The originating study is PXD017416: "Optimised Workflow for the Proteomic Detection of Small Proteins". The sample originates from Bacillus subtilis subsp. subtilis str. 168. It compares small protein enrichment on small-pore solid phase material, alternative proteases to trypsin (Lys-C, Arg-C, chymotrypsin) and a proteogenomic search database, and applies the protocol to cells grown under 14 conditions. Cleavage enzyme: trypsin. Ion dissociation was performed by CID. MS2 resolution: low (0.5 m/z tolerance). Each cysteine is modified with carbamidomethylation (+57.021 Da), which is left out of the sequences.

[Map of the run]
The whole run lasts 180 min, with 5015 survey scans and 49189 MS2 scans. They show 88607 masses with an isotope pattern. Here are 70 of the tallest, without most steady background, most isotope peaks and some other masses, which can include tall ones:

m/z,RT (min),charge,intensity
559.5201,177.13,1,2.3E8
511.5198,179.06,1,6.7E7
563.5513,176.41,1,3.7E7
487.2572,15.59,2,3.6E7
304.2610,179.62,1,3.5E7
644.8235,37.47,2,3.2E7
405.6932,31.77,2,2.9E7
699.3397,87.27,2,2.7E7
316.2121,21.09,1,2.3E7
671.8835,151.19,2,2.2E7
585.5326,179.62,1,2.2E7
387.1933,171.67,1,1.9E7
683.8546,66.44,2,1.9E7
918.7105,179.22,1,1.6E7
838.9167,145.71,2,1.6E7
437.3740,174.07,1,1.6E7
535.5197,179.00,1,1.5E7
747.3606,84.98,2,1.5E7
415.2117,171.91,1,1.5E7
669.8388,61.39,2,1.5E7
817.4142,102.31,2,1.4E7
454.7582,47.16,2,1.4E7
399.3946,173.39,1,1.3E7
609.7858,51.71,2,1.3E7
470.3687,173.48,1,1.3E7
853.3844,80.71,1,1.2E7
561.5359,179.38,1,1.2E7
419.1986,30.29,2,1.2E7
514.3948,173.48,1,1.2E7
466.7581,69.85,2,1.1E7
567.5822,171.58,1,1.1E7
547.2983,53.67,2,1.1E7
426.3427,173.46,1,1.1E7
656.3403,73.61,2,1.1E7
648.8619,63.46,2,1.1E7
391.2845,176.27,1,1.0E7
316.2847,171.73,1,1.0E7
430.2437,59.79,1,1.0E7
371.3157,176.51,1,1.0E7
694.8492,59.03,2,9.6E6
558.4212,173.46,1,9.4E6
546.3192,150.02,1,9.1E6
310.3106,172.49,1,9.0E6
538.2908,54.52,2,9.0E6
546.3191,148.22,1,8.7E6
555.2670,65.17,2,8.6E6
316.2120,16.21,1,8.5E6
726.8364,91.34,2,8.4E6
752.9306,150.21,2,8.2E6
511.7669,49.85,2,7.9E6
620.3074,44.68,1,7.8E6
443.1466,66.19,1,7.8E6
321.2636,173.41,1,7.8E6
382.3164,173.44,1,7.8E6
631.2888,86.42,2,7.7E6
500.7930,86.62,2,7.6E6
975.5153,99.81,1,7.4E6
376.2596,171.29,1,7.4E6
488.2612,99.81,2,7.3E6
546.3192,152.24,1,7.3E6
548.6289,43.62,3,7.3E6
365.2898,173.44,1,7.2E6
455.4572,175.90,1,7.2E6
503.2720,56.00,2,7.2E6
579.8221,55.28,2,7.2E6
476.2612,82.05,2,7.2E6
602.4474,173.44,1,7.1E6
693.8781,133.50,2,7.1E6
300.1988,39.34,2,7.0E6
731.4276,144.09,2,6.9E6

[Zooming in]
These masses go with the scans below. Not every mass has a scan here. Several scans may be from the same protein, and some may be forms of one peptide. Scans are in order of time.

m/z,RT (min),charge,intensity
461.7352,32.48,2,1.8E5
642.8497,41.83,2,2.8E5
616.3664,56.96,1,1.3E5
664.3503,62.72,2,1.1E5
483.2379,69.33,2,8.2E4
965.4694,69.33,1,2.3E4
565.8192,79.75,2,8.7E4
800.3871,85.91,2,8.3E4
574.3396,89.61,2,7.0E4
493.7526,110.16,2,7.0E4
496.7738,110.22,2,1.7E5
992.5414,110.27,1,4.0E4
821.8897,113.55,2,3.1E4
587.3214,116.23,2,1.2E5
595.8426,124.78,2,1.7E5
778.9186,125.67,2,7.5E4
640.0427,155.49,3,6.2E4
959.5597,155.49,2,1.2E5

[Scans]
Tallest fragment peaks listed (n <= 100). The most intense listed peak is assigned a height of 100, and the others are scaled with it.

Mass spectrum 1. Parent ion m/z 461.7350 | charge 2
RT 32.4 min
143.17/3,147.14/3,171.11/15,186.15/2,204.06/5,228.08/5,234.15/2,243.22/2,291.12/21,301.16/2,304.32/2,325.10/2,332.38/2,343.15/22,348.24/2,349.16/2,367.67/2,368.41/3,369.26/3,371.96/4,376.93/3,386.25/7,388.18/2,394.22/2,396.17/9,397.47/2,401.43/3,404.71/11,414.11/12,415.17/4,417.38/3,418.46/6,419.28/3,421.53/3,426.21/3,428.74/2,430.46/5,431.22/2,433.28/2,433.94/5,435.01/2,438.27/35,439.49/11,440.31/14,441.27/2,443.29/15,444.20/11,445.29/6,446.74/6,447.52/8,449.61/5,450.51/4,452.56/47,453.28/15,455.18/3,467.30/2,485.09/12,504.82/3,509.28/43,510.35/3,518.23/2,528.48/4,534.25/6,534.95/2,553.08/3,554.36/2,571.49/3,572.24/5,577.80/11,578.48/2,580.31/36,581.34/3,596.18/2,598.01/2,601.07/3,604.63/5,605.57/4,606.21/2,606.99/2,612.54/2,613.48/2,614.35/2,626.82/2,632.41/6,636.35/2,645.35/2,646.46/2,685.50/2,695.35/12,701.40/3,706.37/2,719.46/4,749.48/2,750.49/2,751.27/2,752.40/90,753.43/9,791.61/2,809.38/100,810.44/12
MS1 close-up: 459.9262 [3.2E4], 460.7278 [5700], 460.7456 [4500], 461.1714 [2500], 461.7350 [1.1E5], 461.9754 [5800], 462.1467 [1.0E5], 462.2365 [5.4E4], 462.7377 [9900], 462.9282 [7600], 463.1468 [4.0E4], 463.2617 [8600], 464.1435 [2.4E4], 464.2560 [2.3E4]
First choice: LGGDAAFSGK
Est. probability: 0.99
Next best: nothing close
Interpreted peaks: 147.14: y1 | 204.06: y2 | 291.12: y3 | 438.27: y4 | 509.28: y5 | 580.31: y6 | 695.35: y7 | 752.40: y8 | 809.38: y9 | 171.11: b2 | 228.08: b3 | 343.15: b4 | 414.11: b5 | 485.09: b6 | 325.10: b4-H2O | 396.17: b5-H2O | 467.30: b6-H2O | 614.35: b7-H2O | 701.40: b8-H2O | 143.17: a2 | 452.56: parent-H2O++ | 415.17: b5 isotope | 510.35: y5 isotope | 581.34: y6 isotope | 753.43: y8 isotope | 810.44: y9 isotope

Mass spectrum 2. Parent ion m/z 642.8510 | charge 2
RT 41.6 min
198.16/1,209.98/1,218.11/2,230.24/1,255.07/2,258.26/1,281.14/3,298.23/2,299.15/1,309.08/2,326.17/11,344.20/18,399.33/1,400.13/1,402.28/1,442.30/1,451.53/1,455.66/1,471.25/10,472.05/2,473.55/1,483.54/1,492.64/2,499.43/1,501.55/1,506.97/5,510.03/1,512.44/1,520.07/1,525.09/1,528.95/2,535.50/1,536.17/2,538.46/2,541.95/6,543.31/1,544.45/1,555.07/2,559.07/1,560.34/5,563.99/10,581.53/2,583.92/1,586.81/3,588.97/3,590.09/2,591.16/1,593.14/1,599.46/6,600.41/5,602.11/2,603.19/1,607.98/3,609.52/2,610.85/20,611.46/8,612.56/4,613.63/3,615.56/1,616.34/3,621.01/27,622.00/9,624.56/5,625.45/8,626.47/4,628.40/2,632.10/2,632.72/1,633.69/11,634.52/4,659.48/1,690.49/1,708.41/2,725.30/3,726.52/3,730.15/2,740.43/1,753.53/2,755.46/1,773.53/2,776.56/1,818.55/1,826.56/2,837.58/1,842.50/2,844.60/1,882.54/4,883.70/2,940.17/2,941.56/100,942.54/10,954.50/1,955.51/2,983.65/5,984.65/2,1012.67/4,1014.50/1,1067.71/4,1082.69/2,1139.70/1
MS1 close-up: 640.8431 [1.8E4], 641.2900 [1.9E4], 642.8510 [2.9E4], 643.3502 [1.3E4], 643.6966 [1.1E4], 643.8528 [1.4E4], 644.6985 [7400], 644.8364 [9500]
First choice: SAGGAPANVSAAIAK
Est. probability: 0.99
Next best: nothing close
Interpreted peaks: 218.11: y2 | 560.34: y6 | 941.56: y10 | 471.25: y10++ | 1012.67: y11 | 506.97: y11++ | 563.99: y13++ | 599.46: y14++ | 344.20: b5 | 725.30: b9 | 1067.71: b13 | 255.07: b4-H2O | 326.17: b5-H2O | 633.69: parent-H2O++ | 942.54: y10 isotope

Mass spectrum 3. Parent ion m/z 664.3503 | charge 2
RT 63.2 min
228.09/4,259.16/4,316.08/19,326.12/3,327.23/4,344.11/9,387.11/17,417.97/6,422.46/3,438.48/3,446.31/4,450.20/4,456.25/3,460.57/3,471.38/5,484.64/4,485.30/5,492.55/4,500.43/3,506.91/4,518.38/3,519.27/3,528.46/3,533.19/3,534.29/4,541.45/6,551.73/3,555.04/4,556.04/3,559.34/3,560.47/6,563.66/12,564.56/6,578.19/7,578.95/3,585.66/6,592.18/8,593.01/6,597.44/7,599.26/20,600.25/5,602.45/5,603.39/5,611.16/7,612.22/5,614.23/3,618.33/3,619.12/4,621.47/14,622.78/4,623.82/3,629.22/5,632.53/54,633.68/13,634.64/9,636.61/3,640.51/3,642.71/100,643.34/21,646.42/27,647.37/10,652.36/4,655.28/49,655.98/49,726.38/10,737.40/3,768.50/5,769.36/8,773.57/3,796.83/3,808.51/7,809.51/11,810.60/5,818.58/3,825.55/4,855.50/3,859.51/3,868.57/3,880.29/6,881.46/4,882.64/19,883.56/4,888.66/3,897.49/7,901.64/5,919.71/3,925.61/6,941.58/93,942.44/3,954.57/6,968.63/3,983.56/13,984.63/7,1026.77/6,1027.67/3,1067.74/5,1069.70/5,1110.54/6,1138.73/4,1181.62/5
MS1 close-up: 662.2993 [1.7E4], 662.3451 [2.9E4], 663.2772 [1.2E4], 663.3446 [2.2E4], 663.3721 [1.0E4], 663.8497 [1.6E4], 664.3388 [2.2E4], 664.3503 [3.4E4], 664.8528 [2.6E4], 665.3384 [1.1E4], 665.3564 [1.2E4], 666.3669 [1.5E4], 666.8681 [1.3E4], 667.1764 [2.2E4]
Against scan 2, the neutral mass is about 43.00 Da heavier. The peaks in common include that scan's y10, y13++ and y14++. Shifted by that mass: that scan's b5 to 387.11, b13 to 1110.54.
First choice: [+43.0058]-SAGGAPANVSAAIAK
Est. probability: 0.90
Next best: nothing close
Interpreted peaks: 773.57: y8 | 941.58: y10 | 1069.70: y12 | 563.66: y13++ | 599.26: y14++ | 259.16: b3 | 316.08: b4 | 387.11: b5 | 855.50: b10 | 1110.54: b13 | 1181.62: b14 | 655.28: parent-H2O++ | 942.44: y10 isotope

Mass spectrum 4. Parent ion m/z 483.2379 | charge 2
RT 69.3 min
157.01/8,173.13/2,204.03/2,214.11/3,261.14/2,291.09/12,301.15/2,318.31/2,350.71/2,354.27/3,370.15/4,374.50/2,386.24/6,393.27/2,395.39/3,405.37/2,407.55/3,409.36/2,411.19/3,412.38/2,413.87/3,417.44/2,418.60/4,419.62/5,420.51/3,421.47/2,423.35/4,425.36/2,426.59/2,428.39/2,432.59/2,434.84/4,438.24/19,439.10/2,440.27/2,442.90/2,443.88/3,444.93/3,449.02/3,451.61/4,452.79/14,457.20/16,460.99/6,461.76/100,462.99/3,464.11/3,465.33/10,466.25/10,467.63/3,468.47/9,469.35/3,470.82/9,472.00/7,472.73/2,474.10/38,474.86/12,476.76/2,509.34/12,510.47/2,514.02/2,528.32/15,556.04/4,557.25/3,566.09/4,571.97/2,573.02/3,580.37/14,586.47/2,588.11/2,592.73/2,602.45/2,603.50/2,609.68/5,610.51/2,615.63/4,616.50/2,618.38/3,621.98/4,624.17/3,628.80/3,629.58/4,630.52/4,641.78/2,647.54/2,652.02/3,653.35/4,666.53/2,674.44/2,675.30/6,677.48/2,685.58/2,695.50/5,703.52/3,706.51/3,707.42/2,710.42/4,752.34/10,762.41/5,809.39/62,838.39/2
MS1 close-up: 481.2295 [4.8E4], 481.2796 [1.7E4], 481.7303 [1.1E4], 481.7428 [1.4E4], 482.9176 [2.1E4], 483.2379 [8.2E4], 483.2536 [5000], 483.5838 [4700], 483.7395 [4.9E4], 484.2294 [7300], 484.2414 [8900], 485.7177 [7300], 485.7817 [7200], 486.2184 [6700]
Relative to scan 1, the neutral mass is about 43.01 Da heavier. Shared peaks include that scan's y2, y3, y4, y5, y6, y8 and y9. Shifted by that mass: scan 1's b2 to 214.11, b4 to 386.24, b5 to 457.20, b6 to 528.32.
First choice: [+43.0058]-LGGDAAFSGK
Est. probability: 0.90
Next best: nothing close
Interpreted peaks: 204.03: y2 | 291.09: y3 | 438.24: y4 | 509.34: y5 | 580.37: y6 | 752.34: y8 | 809.39: y9 | 157.01: b1 | 214.11: b2 | 386.24: b4 | 457.20: b5 | 528.32: b6 | 675.30: b7 | 762.41: b8 | 474.10: parent-H2O++ | 510.47: y5 isotope

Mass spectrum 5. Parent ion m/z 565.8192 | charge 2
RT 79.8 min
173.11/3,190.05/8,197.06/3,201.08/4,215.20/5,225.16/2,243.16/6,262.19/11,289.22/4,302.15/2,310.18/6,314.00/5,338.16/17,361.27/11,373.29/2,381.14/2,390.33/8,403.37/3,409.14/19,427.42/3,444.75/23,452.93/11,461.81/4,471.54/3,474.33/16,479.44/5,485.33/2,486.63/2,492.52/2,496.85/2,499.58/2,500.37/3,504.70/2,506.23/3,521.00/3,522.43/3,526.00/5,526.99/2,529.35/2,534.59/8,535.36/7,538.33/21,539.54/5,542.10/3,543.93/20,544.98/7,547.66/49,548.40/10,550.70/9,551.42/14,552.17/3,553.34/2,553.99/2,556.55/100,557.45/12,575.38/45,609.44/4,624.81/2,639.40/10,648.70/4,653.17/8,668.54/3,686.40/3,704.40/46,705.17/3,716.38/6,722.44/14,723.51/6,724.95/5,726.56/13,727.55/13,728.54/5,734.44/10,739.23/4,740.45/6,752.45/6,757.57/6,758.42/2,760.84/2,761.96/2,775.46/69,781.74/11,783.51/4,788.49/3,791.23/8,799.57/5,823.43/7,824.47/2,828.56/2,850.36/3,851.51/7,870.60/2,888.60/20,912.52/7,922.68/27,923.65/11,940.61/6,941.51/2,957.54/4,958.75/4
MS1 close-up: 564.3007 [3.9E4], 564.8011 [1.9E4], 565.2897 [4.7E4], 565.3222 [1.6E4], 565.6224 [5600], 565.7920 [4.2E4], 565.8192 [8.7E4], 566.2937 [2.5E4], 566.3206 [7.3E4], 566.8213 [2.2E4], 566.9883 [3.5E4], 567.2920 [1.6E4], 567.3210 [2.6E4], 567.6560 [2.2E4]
First choice: ELIAETIVDK
Est. probability: 0.99
Next best: nothing close
Interpreted peaks: 262.19: y2 | 361.27: y3 | 474.33: y4 | 575.38: y5 | 704.40: y6 | 775.46: y7 | 888.60: y8 | 444.75: y8++ | 243.16: b2 | 427.42: b4 | 686.40: y6-H2O | 870.60: y8-H2O | 225.16: b2-H2O | 338.16: b3-H2O | 538.33: b5-H2O | 639.40: b6-H2O | 752.45: b7-H2O | 851.51: b8-H2O | 215.20: a2 | 556.55: parent-H2O++

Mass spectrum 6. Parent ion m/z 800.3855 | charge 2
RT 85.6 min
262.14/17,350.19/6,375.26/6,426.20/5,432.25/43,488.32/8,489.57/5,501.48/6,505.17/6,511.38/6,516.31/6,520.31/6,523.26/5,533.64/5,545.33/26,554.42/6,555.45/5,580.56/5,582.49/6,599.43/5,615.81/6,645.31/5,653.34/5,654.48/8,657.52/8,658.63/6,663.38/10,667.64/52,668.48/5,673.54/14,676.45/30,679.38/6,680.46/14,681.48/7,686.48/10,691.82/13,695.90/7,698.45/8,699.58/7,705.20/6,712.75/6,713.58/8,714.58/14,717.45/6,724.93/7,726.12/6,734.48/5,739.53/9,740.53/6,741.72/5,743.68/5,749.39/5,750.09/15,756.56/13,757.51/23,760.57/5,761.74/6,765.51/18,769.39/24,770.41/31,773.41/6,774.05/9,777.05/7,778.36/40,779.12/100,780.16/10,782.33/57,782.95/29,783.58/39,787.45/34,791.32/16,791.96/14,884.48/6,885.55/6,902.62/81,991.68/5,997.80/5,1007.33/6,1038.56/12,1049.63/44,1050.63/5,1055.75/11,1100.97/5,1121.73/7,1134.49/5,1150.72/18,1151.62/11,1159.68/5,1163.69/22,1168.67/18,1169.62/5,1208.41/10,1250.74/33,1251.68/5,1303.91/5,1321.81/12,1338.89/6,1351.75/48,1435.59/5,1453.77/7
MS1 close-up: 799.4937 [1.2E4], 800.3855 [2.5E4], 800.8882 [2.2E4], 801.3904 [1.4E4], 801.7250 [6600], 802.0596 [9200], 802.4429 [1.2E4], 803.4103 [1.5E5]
First choice: TFTSNFDNQIGLDK
Est. probability: 0.99
Next best: nothing close
Interpreted peaks: 262.14: y2 | 375.26: y3 | 432.25: y4 | 545.33: y5 | 673.54: y6 | 787.45: y7 | 902.62: y8 | 1049.63: y9 | 1163.69: y10 | 582.49: y10++ | 1250.74: y11 | 1351.75: y12 | 676.45: y12++ | 750.09: y13++ | 350.19: b3 | 698.45: b6 | 1055.75: b9 | 1168.67: b10 | 1338.89: b12 | 1453.77: b13 | 884.48: y8-H2O | 667.64: y12-H2O++ | 680.46: b6-H2O | 1038.56: b9-NH3 | 1150.72: b10-H2O | 1321.81: b12-NH3 | 1435.59: b13-H2O | 523.26: a5 | 791.32: parent-H2O++ | 1050.63: y9 isotope | 1169.62: b10 isotope | 1251.68: y11 isotope

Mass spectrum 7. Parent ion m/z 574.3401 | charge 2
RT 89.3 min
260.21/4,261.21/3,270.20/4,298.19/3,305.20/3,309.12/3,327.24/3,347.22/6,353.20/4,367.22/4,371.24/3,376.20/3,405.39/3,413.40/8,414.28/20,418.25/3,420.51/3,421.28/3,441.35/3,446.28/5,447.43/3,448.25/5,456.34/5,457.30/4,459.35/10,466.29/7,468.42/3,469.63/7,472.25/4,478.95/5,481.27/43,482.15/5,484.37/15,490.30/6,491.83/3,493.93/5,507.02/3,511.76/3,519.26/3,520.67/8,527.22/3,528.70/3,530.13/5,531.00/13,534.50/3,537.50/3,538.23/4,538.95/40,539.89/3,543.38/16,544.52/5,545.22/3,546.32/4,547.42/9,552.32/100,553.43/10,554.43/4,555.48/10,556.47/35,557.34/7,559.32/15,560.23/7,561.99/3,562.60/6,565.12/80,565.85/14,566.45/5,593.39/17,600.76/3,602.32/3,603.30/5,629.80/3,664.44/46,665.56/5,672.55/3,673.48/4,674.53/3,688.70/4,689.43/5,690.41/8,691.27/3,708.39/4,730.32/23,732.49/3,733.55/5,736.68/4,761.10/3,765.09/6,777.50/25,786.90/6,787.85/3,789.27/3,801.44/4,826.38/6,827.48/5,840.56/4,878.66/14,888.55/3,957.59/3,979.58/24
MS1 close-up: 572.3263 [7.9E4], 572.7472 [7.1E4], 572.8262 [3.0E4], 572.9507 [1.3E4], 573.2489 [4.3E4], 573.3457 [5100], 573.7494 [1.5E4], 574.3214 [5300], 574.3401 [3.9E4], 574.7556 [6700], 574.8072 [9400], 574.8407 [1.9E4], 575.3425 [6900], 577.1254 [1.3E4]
First choice: APTTLAFVSLK
Est. probability: 0.99
Next best: nothing close
Interpreted peaks: 260.21: y2 | 347.22: y3 | 446.28: y4 | 593.39: y5 | 664.44: y6 | 777.50: y7 | 878.66: y8 | 979.58: y9 | 538.95: y10++ | 270.20: b3 | 371.24: b4 | 484.37: b5 | 555.48: b6 | 801.44: b8 | 888.55: b9 | 353.20: b4-H2O | 466.29: b5-H2O | 565.12: parent-H2O++ | 665.56: y6 isotope

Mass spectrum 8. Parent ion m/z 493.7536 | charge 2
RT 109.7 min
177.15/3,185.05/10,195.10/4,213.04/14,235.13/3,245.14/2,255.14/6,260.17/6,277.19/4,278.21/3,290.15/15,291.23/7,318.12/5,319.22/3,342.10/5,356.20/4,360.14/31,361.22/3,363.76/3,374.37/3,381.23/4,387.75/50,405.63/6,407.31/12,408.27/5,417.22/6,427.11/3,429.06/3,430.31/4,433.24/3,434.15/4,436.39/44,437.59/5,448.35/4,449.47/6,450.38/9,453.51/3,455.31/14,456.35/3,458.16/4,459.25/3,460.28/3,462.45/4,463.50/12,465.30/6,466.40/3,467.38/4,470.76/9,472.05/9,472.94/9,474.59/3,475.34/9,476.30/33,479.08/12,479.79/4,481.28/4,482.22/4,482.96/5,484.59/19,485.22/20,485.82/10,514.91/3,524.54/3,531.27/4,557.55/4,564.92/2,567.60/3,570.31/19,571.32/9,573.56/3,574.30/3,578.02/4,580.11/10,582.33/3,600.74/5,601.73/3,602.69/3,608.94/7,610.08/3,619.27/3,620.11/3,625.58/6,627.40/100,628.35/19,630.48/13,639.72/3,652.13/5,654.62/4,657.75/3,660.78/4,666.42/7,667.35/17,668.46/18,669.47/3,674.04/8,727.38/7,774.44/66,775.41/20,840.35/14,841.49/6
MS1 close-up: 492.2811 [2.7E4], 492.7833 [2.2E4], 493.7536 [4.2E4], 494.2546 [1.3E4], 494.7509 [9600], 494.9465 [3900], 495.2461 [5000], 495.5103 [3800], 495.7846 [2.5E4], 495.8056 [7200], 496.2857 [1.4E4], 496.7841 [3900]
First choice: DPFGYFLK
Est. probability: 0.99
Next best: nothing close
Interpreted peaks: 260.17: y2 | 407.31: y3 | 570.31: y4 | 627.40: y5 | 774.44: y6 | 387.75: y6++ | 436.39: y7++ | 213.04: b2 | 360.14: b3 | 417.22: b4 | 580.11: b5 | 727.38: b6 | 840.35: b7 | 195.10: b2-H2O | 342.10: b3-H2O | 185.05: a2 | 484.59: parent-H2O++ | 361.22: b3 isotope | 571.32: y4 isotope | 628.35: y5 isotope | 775.41: y6 isotope | 841.49: b7 isotope

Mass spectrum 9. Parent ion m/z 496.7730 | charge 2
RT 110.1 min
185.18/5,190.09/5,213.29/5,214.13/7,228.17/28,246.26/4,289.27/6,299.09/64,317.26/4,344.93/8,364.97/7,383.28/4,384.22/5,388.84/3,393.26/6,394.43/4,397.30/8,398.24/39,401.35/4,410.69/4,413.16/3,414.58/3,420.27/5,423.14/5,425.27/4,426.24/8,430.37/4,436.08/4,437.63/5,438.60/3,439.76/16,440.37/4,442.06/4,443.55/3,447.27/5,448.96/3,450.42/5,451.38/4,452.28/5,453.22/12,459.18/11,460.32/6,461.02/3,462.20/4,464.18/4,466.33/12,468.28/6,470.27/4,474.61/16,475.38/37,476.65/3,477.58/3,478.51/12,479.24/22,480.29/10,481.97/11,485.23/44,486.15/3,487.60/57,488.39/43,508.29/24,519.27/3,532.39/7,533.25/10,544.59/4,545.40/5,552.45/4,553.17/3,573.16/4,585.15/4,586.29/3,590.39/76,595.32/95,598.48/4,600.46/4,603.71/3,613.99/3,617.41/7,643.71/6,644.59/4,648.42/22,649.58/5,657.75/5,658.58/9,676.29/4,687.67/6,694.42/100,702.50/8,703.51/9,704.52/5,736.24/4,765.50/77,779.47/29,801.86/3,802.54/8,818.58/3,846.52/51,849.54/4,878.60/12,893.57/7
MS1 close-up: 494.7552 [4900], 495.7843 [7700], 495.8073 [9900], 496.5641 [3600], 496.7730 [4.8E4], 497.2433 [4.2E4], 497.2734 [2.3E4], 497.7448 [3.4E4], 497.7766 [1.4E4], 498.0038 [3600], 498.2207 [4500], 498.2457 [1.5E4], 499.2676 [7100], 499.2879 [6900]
First choice: [+43.0058]-AIAVSDFVK
Est. probability: 0.90
Next best: nothing close
Interpreted peaks: 246.26: y2 | 393.26: y3 | 508.29: y4 | 595.32: y5 | 694.42: y6 | 765.50: y7 | 878.60: y8 | 439.76: y8++ | 228.17: b2 | 299.09: b3 | 398.24: b4 | 485.23: b5 | 846.52: b8 | 487.60: parent-H2O++ | 486.15: b5 isotope

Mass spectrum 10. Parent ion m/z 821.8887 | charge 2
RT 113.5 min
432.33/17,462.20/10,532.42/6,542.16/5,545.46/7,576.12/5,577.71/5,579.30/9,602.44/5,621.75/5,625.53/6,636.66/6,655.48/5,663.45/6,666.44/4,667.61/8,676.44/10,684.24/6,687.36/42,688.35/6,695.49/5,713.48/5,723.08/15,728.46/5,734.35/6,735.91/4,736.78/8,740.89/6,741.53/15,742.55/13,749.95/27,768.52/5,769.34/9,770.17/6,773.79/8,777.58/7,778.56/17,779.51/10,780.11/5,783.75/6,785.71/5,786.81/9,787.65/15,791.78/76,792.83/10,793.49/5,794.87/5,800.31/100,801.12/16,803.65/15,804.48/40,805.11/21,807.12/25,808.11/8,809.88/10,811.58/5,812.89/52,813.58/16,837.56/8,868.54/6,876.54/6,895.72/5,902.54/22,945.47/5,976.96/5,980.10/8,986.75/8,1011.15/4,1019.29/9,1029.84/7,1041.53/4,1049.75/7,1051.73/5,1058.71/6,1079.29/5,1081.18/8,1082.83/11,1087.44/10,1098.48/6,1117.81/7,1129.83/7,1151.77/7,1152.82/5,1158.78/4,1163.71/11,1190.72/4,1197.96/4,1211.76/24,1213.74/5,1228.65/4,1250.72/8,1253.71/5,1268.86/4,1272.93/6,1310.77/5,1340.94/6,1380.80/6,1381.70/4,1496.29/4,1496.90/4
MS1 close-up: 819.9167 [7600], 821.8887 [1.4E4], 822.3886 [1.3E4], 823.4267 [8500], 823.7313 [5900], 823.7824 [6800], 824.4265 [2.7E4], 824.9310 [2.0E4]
Relative to scan 6, the neutral mass is about 43.01 Da heavier. Shared peaks include scan 6's y4, y5, y7, y8, y9, y10, y12++ and y13++. Moved by the same mass: that scan's b6 to 741.53, b9 to 1098.48, b10 to 1211.76, b13 to 1496.90.
First choice: [+43.0058]-TFTSNFDNQIGLDK
Est. probability: 0.85
Next best: nothing close
Interpreted peaks: 432.33: y4 | 545.46: y5 | 787.65: y7 | 902.54: y8 | 1049.75: y9 | 1163.71: y10 | 676.44: y12++ | 749.95: y13++ | 741.53: b6 | 1098.48: b9 | 1211.76: b10 | 1268.86: b11 | 1496.90: b13 | 655.48: y6-H2O | 462.20: b4-H2O | 713.48: a6 | 812.89: parent-H2O++

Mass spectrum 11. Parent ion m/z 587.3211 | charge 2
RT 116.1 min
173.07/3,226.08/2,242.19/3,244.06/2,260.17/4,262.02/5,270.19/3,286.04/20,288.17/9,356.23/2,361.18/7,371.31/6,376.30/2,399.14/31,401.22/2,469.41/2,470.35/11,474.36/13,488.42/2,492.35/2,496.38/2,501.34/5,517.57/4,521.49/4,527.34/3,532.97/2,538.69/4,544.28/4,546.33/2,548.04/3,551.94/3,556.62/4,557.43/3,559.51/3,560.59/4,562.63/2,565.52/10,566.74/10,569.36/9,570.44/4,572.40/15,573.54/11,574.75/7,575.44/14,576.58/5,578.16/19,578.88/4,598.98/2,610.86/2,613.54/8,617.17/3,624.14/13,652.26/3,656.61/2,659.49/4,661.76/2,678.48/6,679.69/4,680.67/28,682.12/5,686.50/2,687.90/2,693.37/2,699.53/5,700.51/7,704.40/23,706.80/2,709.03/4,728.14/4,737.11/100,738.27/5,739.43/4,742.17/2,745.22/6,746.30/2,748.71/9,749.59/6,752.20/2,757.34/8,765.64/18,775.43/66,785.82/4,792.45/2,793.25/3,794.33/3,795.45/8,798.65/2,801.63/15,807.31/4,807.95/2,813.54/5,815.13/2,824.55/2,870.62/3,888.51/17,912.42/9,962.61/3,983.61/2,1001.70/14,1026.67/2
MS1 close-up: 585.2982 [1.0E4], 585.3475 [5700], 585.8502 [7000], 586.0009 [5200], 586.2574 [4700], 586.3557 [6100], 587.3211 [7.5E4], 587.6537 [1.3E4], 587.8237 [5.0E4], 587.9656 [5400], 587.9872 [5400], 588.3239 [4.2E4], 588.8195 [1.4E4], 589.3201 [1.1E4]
Compared with scan 5, the neutral mass is about 43.00 Da heavier. Shared peaks include that scan's y2, y3, y4, y5, y6, y7 and y8. Moved by the same mass: scan 5's b2 to 286.04, b4 to 470.35.
First choice: [+43.0058]-ELIAETIVDK
Est. probability: 0.90
Next best: nothing close
Interpreted peaks: 262.02: y2 | 361.18: y3 | 474.36: y4 | 575.44: y5 | 288.17: y5++ | 704.40: y6 | 775.43: y7 | 888.51: y8 | 1001.70: y9 | 173.07: b1 | 286.04: b2 | 399.14: b3 | 470.35: b4 | 700.51: b6 | 813.54: b7 | 912.42: b8 | 757.34: y7-H2O | 983.61: y9-H2O | 795.45: b7-H2O | 371.31: a3 | 578.16: parent-H2O++ | 576.58: y5 isotope

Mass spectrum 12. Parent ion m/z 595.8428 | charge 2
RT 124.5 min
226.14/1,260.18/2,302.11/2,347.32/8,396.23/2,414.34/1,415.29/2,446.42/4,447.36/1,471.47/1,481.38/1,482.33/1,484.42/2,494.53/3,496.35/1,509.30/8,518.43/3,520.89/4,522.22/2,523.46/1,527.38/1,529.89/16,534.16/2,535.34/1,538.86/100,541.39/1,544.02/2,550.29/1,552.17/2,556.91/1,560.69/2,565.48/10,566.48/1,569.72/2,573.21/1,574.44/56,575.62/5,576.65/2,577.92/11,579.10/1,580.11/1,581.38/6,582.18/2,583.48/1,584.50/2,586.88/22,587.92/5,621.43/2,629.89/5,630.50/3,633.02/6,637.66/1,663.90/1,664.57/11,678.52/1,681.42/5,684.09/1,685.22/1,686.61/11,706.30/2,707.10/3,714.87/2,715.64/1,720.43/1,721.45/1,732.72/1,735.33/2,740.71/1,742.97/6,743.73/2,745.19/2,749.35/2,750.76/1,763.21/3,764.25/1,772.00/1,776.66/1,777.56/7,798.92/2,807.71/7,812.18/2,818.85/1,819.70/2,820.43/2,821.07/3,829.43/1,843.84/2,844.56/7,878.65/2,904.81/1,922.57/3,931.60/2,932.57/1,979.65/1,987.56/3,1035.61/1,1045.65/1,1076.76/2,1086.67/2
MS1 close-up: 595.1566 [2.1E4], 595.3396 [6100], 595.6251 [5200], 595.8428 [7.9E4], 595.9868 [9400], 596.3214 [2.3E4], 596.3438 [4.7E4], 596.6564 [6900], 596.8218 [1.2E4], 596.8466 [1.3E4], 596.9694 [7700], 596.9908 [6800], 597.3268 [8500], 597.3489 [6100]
Compared with scan 7, the neutral mass is about 43.01 Da heavier. Shared peaks include that scan's y3, y4, y6, y7 and y10++. Moved by the same mass: that scan's b8 to 844.56, b9 to 931.60.
First choice: [+43.0058]-APTTLAFVSLK
Est. probability: 0.90
Next best: nothing close
Interpreted peaks: 347.32: y3 | 446.42: y4 | 664.57: y6 | 777.56: y7 | 1076.76: y10 | 538.86: y10++ | 844.56: b8 | 931.60: b9 | 529.89: y10-H2O++ | 509.30: b5-H2O | 586.88: parent-H2O++ | 447.36: y4 isotope | 932.57: b9 isotope

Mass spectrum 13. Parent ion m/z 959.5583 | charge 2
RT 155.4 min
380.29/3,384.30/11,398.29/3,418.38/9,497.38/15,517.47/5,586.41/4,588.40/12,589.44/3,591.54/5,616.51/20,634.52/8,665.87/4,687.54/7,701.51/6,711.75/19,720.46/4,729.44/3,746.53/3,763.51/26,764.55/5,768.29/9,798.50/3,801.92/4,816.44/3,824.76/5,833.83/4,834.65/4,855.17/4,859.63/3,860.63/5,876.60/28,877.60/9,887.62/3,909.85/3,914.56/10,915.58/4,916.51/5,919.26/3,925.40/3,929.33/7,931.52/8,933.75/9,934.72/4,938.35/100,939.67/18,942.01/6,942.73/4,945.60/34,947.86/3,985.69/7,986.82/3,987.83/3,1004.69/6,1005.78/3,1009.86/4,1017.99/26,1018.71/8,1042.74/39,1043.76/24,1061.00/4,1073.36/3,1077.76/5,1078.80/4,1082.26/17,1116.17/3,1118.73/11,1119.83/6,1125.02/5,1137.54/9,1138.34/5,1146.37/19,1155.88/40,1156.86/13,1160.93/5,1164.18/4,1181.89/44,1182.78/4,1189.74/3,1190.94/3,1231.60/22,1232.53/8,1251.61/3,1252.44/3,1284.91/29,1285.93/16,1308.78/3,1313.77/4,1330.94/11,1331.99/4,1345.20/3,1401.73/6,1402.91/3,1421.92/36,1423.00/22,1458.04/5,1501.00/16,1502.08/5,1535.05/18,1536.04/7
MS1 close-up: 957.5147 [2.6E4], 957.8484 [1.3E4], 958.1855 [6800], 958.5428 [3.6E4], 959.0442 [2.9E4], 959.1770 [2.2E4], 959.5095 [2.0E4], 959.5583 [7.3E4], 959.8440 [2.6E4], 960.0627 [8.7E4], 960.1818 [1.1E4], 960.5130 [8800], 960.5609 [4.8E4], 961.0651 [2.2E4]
First choice: [+43.0058]-GVAILHEIGANIVAVTLGK
Est. probability: 0.70
Next best: nothing close
Interpreted peaks: 418.38: y4 | 517.47: y5 | 588.40: y6 | 687.54: y7 | 914.56: y9 | 985.69: y10 | 1042.74: y11 | 1155.88: y12 | 1284.91: y13 | 1421.92: y14 | 711.75: y14++ | 1535.05: y15 | 768.29: y15++ | 384.30: b4 | 497.38: b5 | 634.52: b6 | 763.51: b7 | 876.60: b8 | 933.75: b9 | 1004.69: b10 | 1118.73: b11 | 1330.94: b13 | 1501.00: b15 | 1313.77: b13-NH3 | 616.51: b6-H2O or b12++ | 589.44: y6 isotope | 764.55: b7 isotope | 877.60: b8 isotope | 934.72: b9 isotope | 986.82: y10 isotope | 1005.78: b10 isotope | 1043.76: y11 isotope | 1119.83: b11 isotope | 1156.86: y12 isotope | 1285.93: y13 isotope | 1331.99: b13 isotope | 1423.00: y14 isotope | 1502.08: b15 isotope | 1536.04: y15 isotope

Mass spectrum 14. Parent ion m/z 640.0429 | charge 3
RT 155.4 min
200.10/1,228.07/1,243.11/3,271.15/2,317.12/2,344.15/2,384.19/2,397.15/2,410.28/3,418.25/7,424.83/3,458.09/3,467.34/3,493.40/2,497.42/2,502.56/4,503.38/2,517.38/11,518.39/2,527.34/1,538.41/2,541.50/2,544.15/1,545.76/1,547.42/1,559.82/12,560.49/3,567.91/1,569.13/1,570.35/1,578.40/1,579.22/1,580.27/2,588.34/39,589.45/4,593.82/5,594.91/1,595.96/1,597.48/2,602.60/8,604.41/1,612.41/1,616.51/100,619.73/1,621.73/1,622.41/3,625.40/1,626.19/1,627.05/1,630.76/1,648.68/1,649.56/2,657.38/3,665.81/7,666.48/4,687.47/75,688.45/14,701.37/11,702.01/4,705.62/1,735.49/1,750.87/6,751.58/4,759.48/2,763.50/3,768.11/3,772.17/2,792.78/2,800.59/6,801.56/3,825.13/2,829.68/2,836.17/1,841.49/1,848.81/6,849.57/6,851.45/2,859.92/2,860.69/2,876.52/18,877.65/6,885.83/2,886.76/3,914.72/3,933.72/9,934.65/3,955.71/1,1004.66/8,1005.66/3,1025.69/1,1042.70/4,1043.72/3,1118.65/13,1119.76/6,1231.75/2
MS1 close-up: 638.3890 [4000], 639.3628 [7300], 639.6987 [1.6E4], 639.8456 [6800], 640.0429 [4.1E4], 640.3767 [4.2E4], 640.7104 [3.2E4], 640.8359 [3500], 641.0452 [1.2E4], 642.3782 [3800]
First choice: [+43.0058]-GVAILHEIGANIVAVTLGK
Est. probability: 0.85
Next best: nothing close
Interpreted peaks: 317.12: y3 | 418.25: y4 | 517.38: y5 | 588.34: y6 | 687.47: y7 | 800.59: y8 | 914.72: y9 | 1042.70: y11 | 768.11: y15++ | 384.19: b4 | 763.50: b7 | 876.52: b8 | 933.72: b9 | 467.34: b9++ | 1004.66: b10 | 1118.65: b11 | 559.82: b11++ | 616.51: b12++ | 701.37: b14++ | 750.87: b15++ | 886.76: b18++ | 243.11: a3 | 518.39: y5 isotope | 589.45: y6 isotope | 688.45: y7 isotope | 934.65: b9 isotope | 1005.66: b10 isotope | 1043.72: y11 isotope | 1119.76: b11 isotope

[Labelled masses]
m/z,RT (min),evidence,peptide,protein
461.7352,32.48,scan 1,LGGDAAFSGK,ydjE
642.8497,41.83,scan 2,SAGGAPANVSAAIAK,ydjE
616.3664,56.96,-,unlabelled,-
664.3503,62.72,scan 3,[+43.0058]-SAGGAPANVSAAIAK,ydjE
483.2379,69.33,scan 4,[+43.0058]-LGGDAAFSGK,ydjE
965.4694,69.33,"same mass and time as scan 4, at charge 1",[+43.0058]-LGGDAAFSGK,ydjE
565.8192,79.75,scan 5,ELIAETIVDK,yydB
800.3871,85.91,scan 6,TFTSNFDNQIGLDK,yydB
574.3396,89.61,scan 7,APTTLAFVSLK,ydjE
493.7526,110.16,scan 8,DPFGYFLK,ydjE
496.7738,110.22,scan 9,[+43.0058]-AIAVSDFVK,ydjE
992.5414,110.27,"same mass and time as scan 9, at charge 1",[+43.0058]-AIAVSDFVK,ydjE
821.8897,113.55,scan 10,[+43.0058]-TFTSNFDNQIGLDK,yydB
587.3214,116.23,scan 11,[+43.0058]-ELIAETIVDK,yydB
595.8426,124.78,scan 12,[+43.0058]-APTTLAFVSLK,ydjE
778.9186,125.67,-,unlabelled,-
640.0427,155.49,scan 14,[+43.0058]-GVAILHEIGANIVAVTLGK,ydjE
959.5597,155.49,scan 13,[+43.0058]-GVAILHEIGANIVAVTLGK (uncertain),"ydjE, if the peptide is right"

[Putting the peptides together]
- Scans 1, 2, 3, 4, 7, 8, 9, 12 and 14: 6 peptides of Uncharacterized sugar kinase YdjE (ydjE, O34768). These scans cover residues 34-58, 62-69, 88-98, 187-195 and 213-231 of its 320 residues. Scan 13 may belong here too.
- Scans 5, 6, 10 and 11: 2 peptides of Uncharacterized metallophosphoesterase-like protein YydB (yydB, Q45600). These scans cover residues 353-366 and 407-416 of its 481 residues.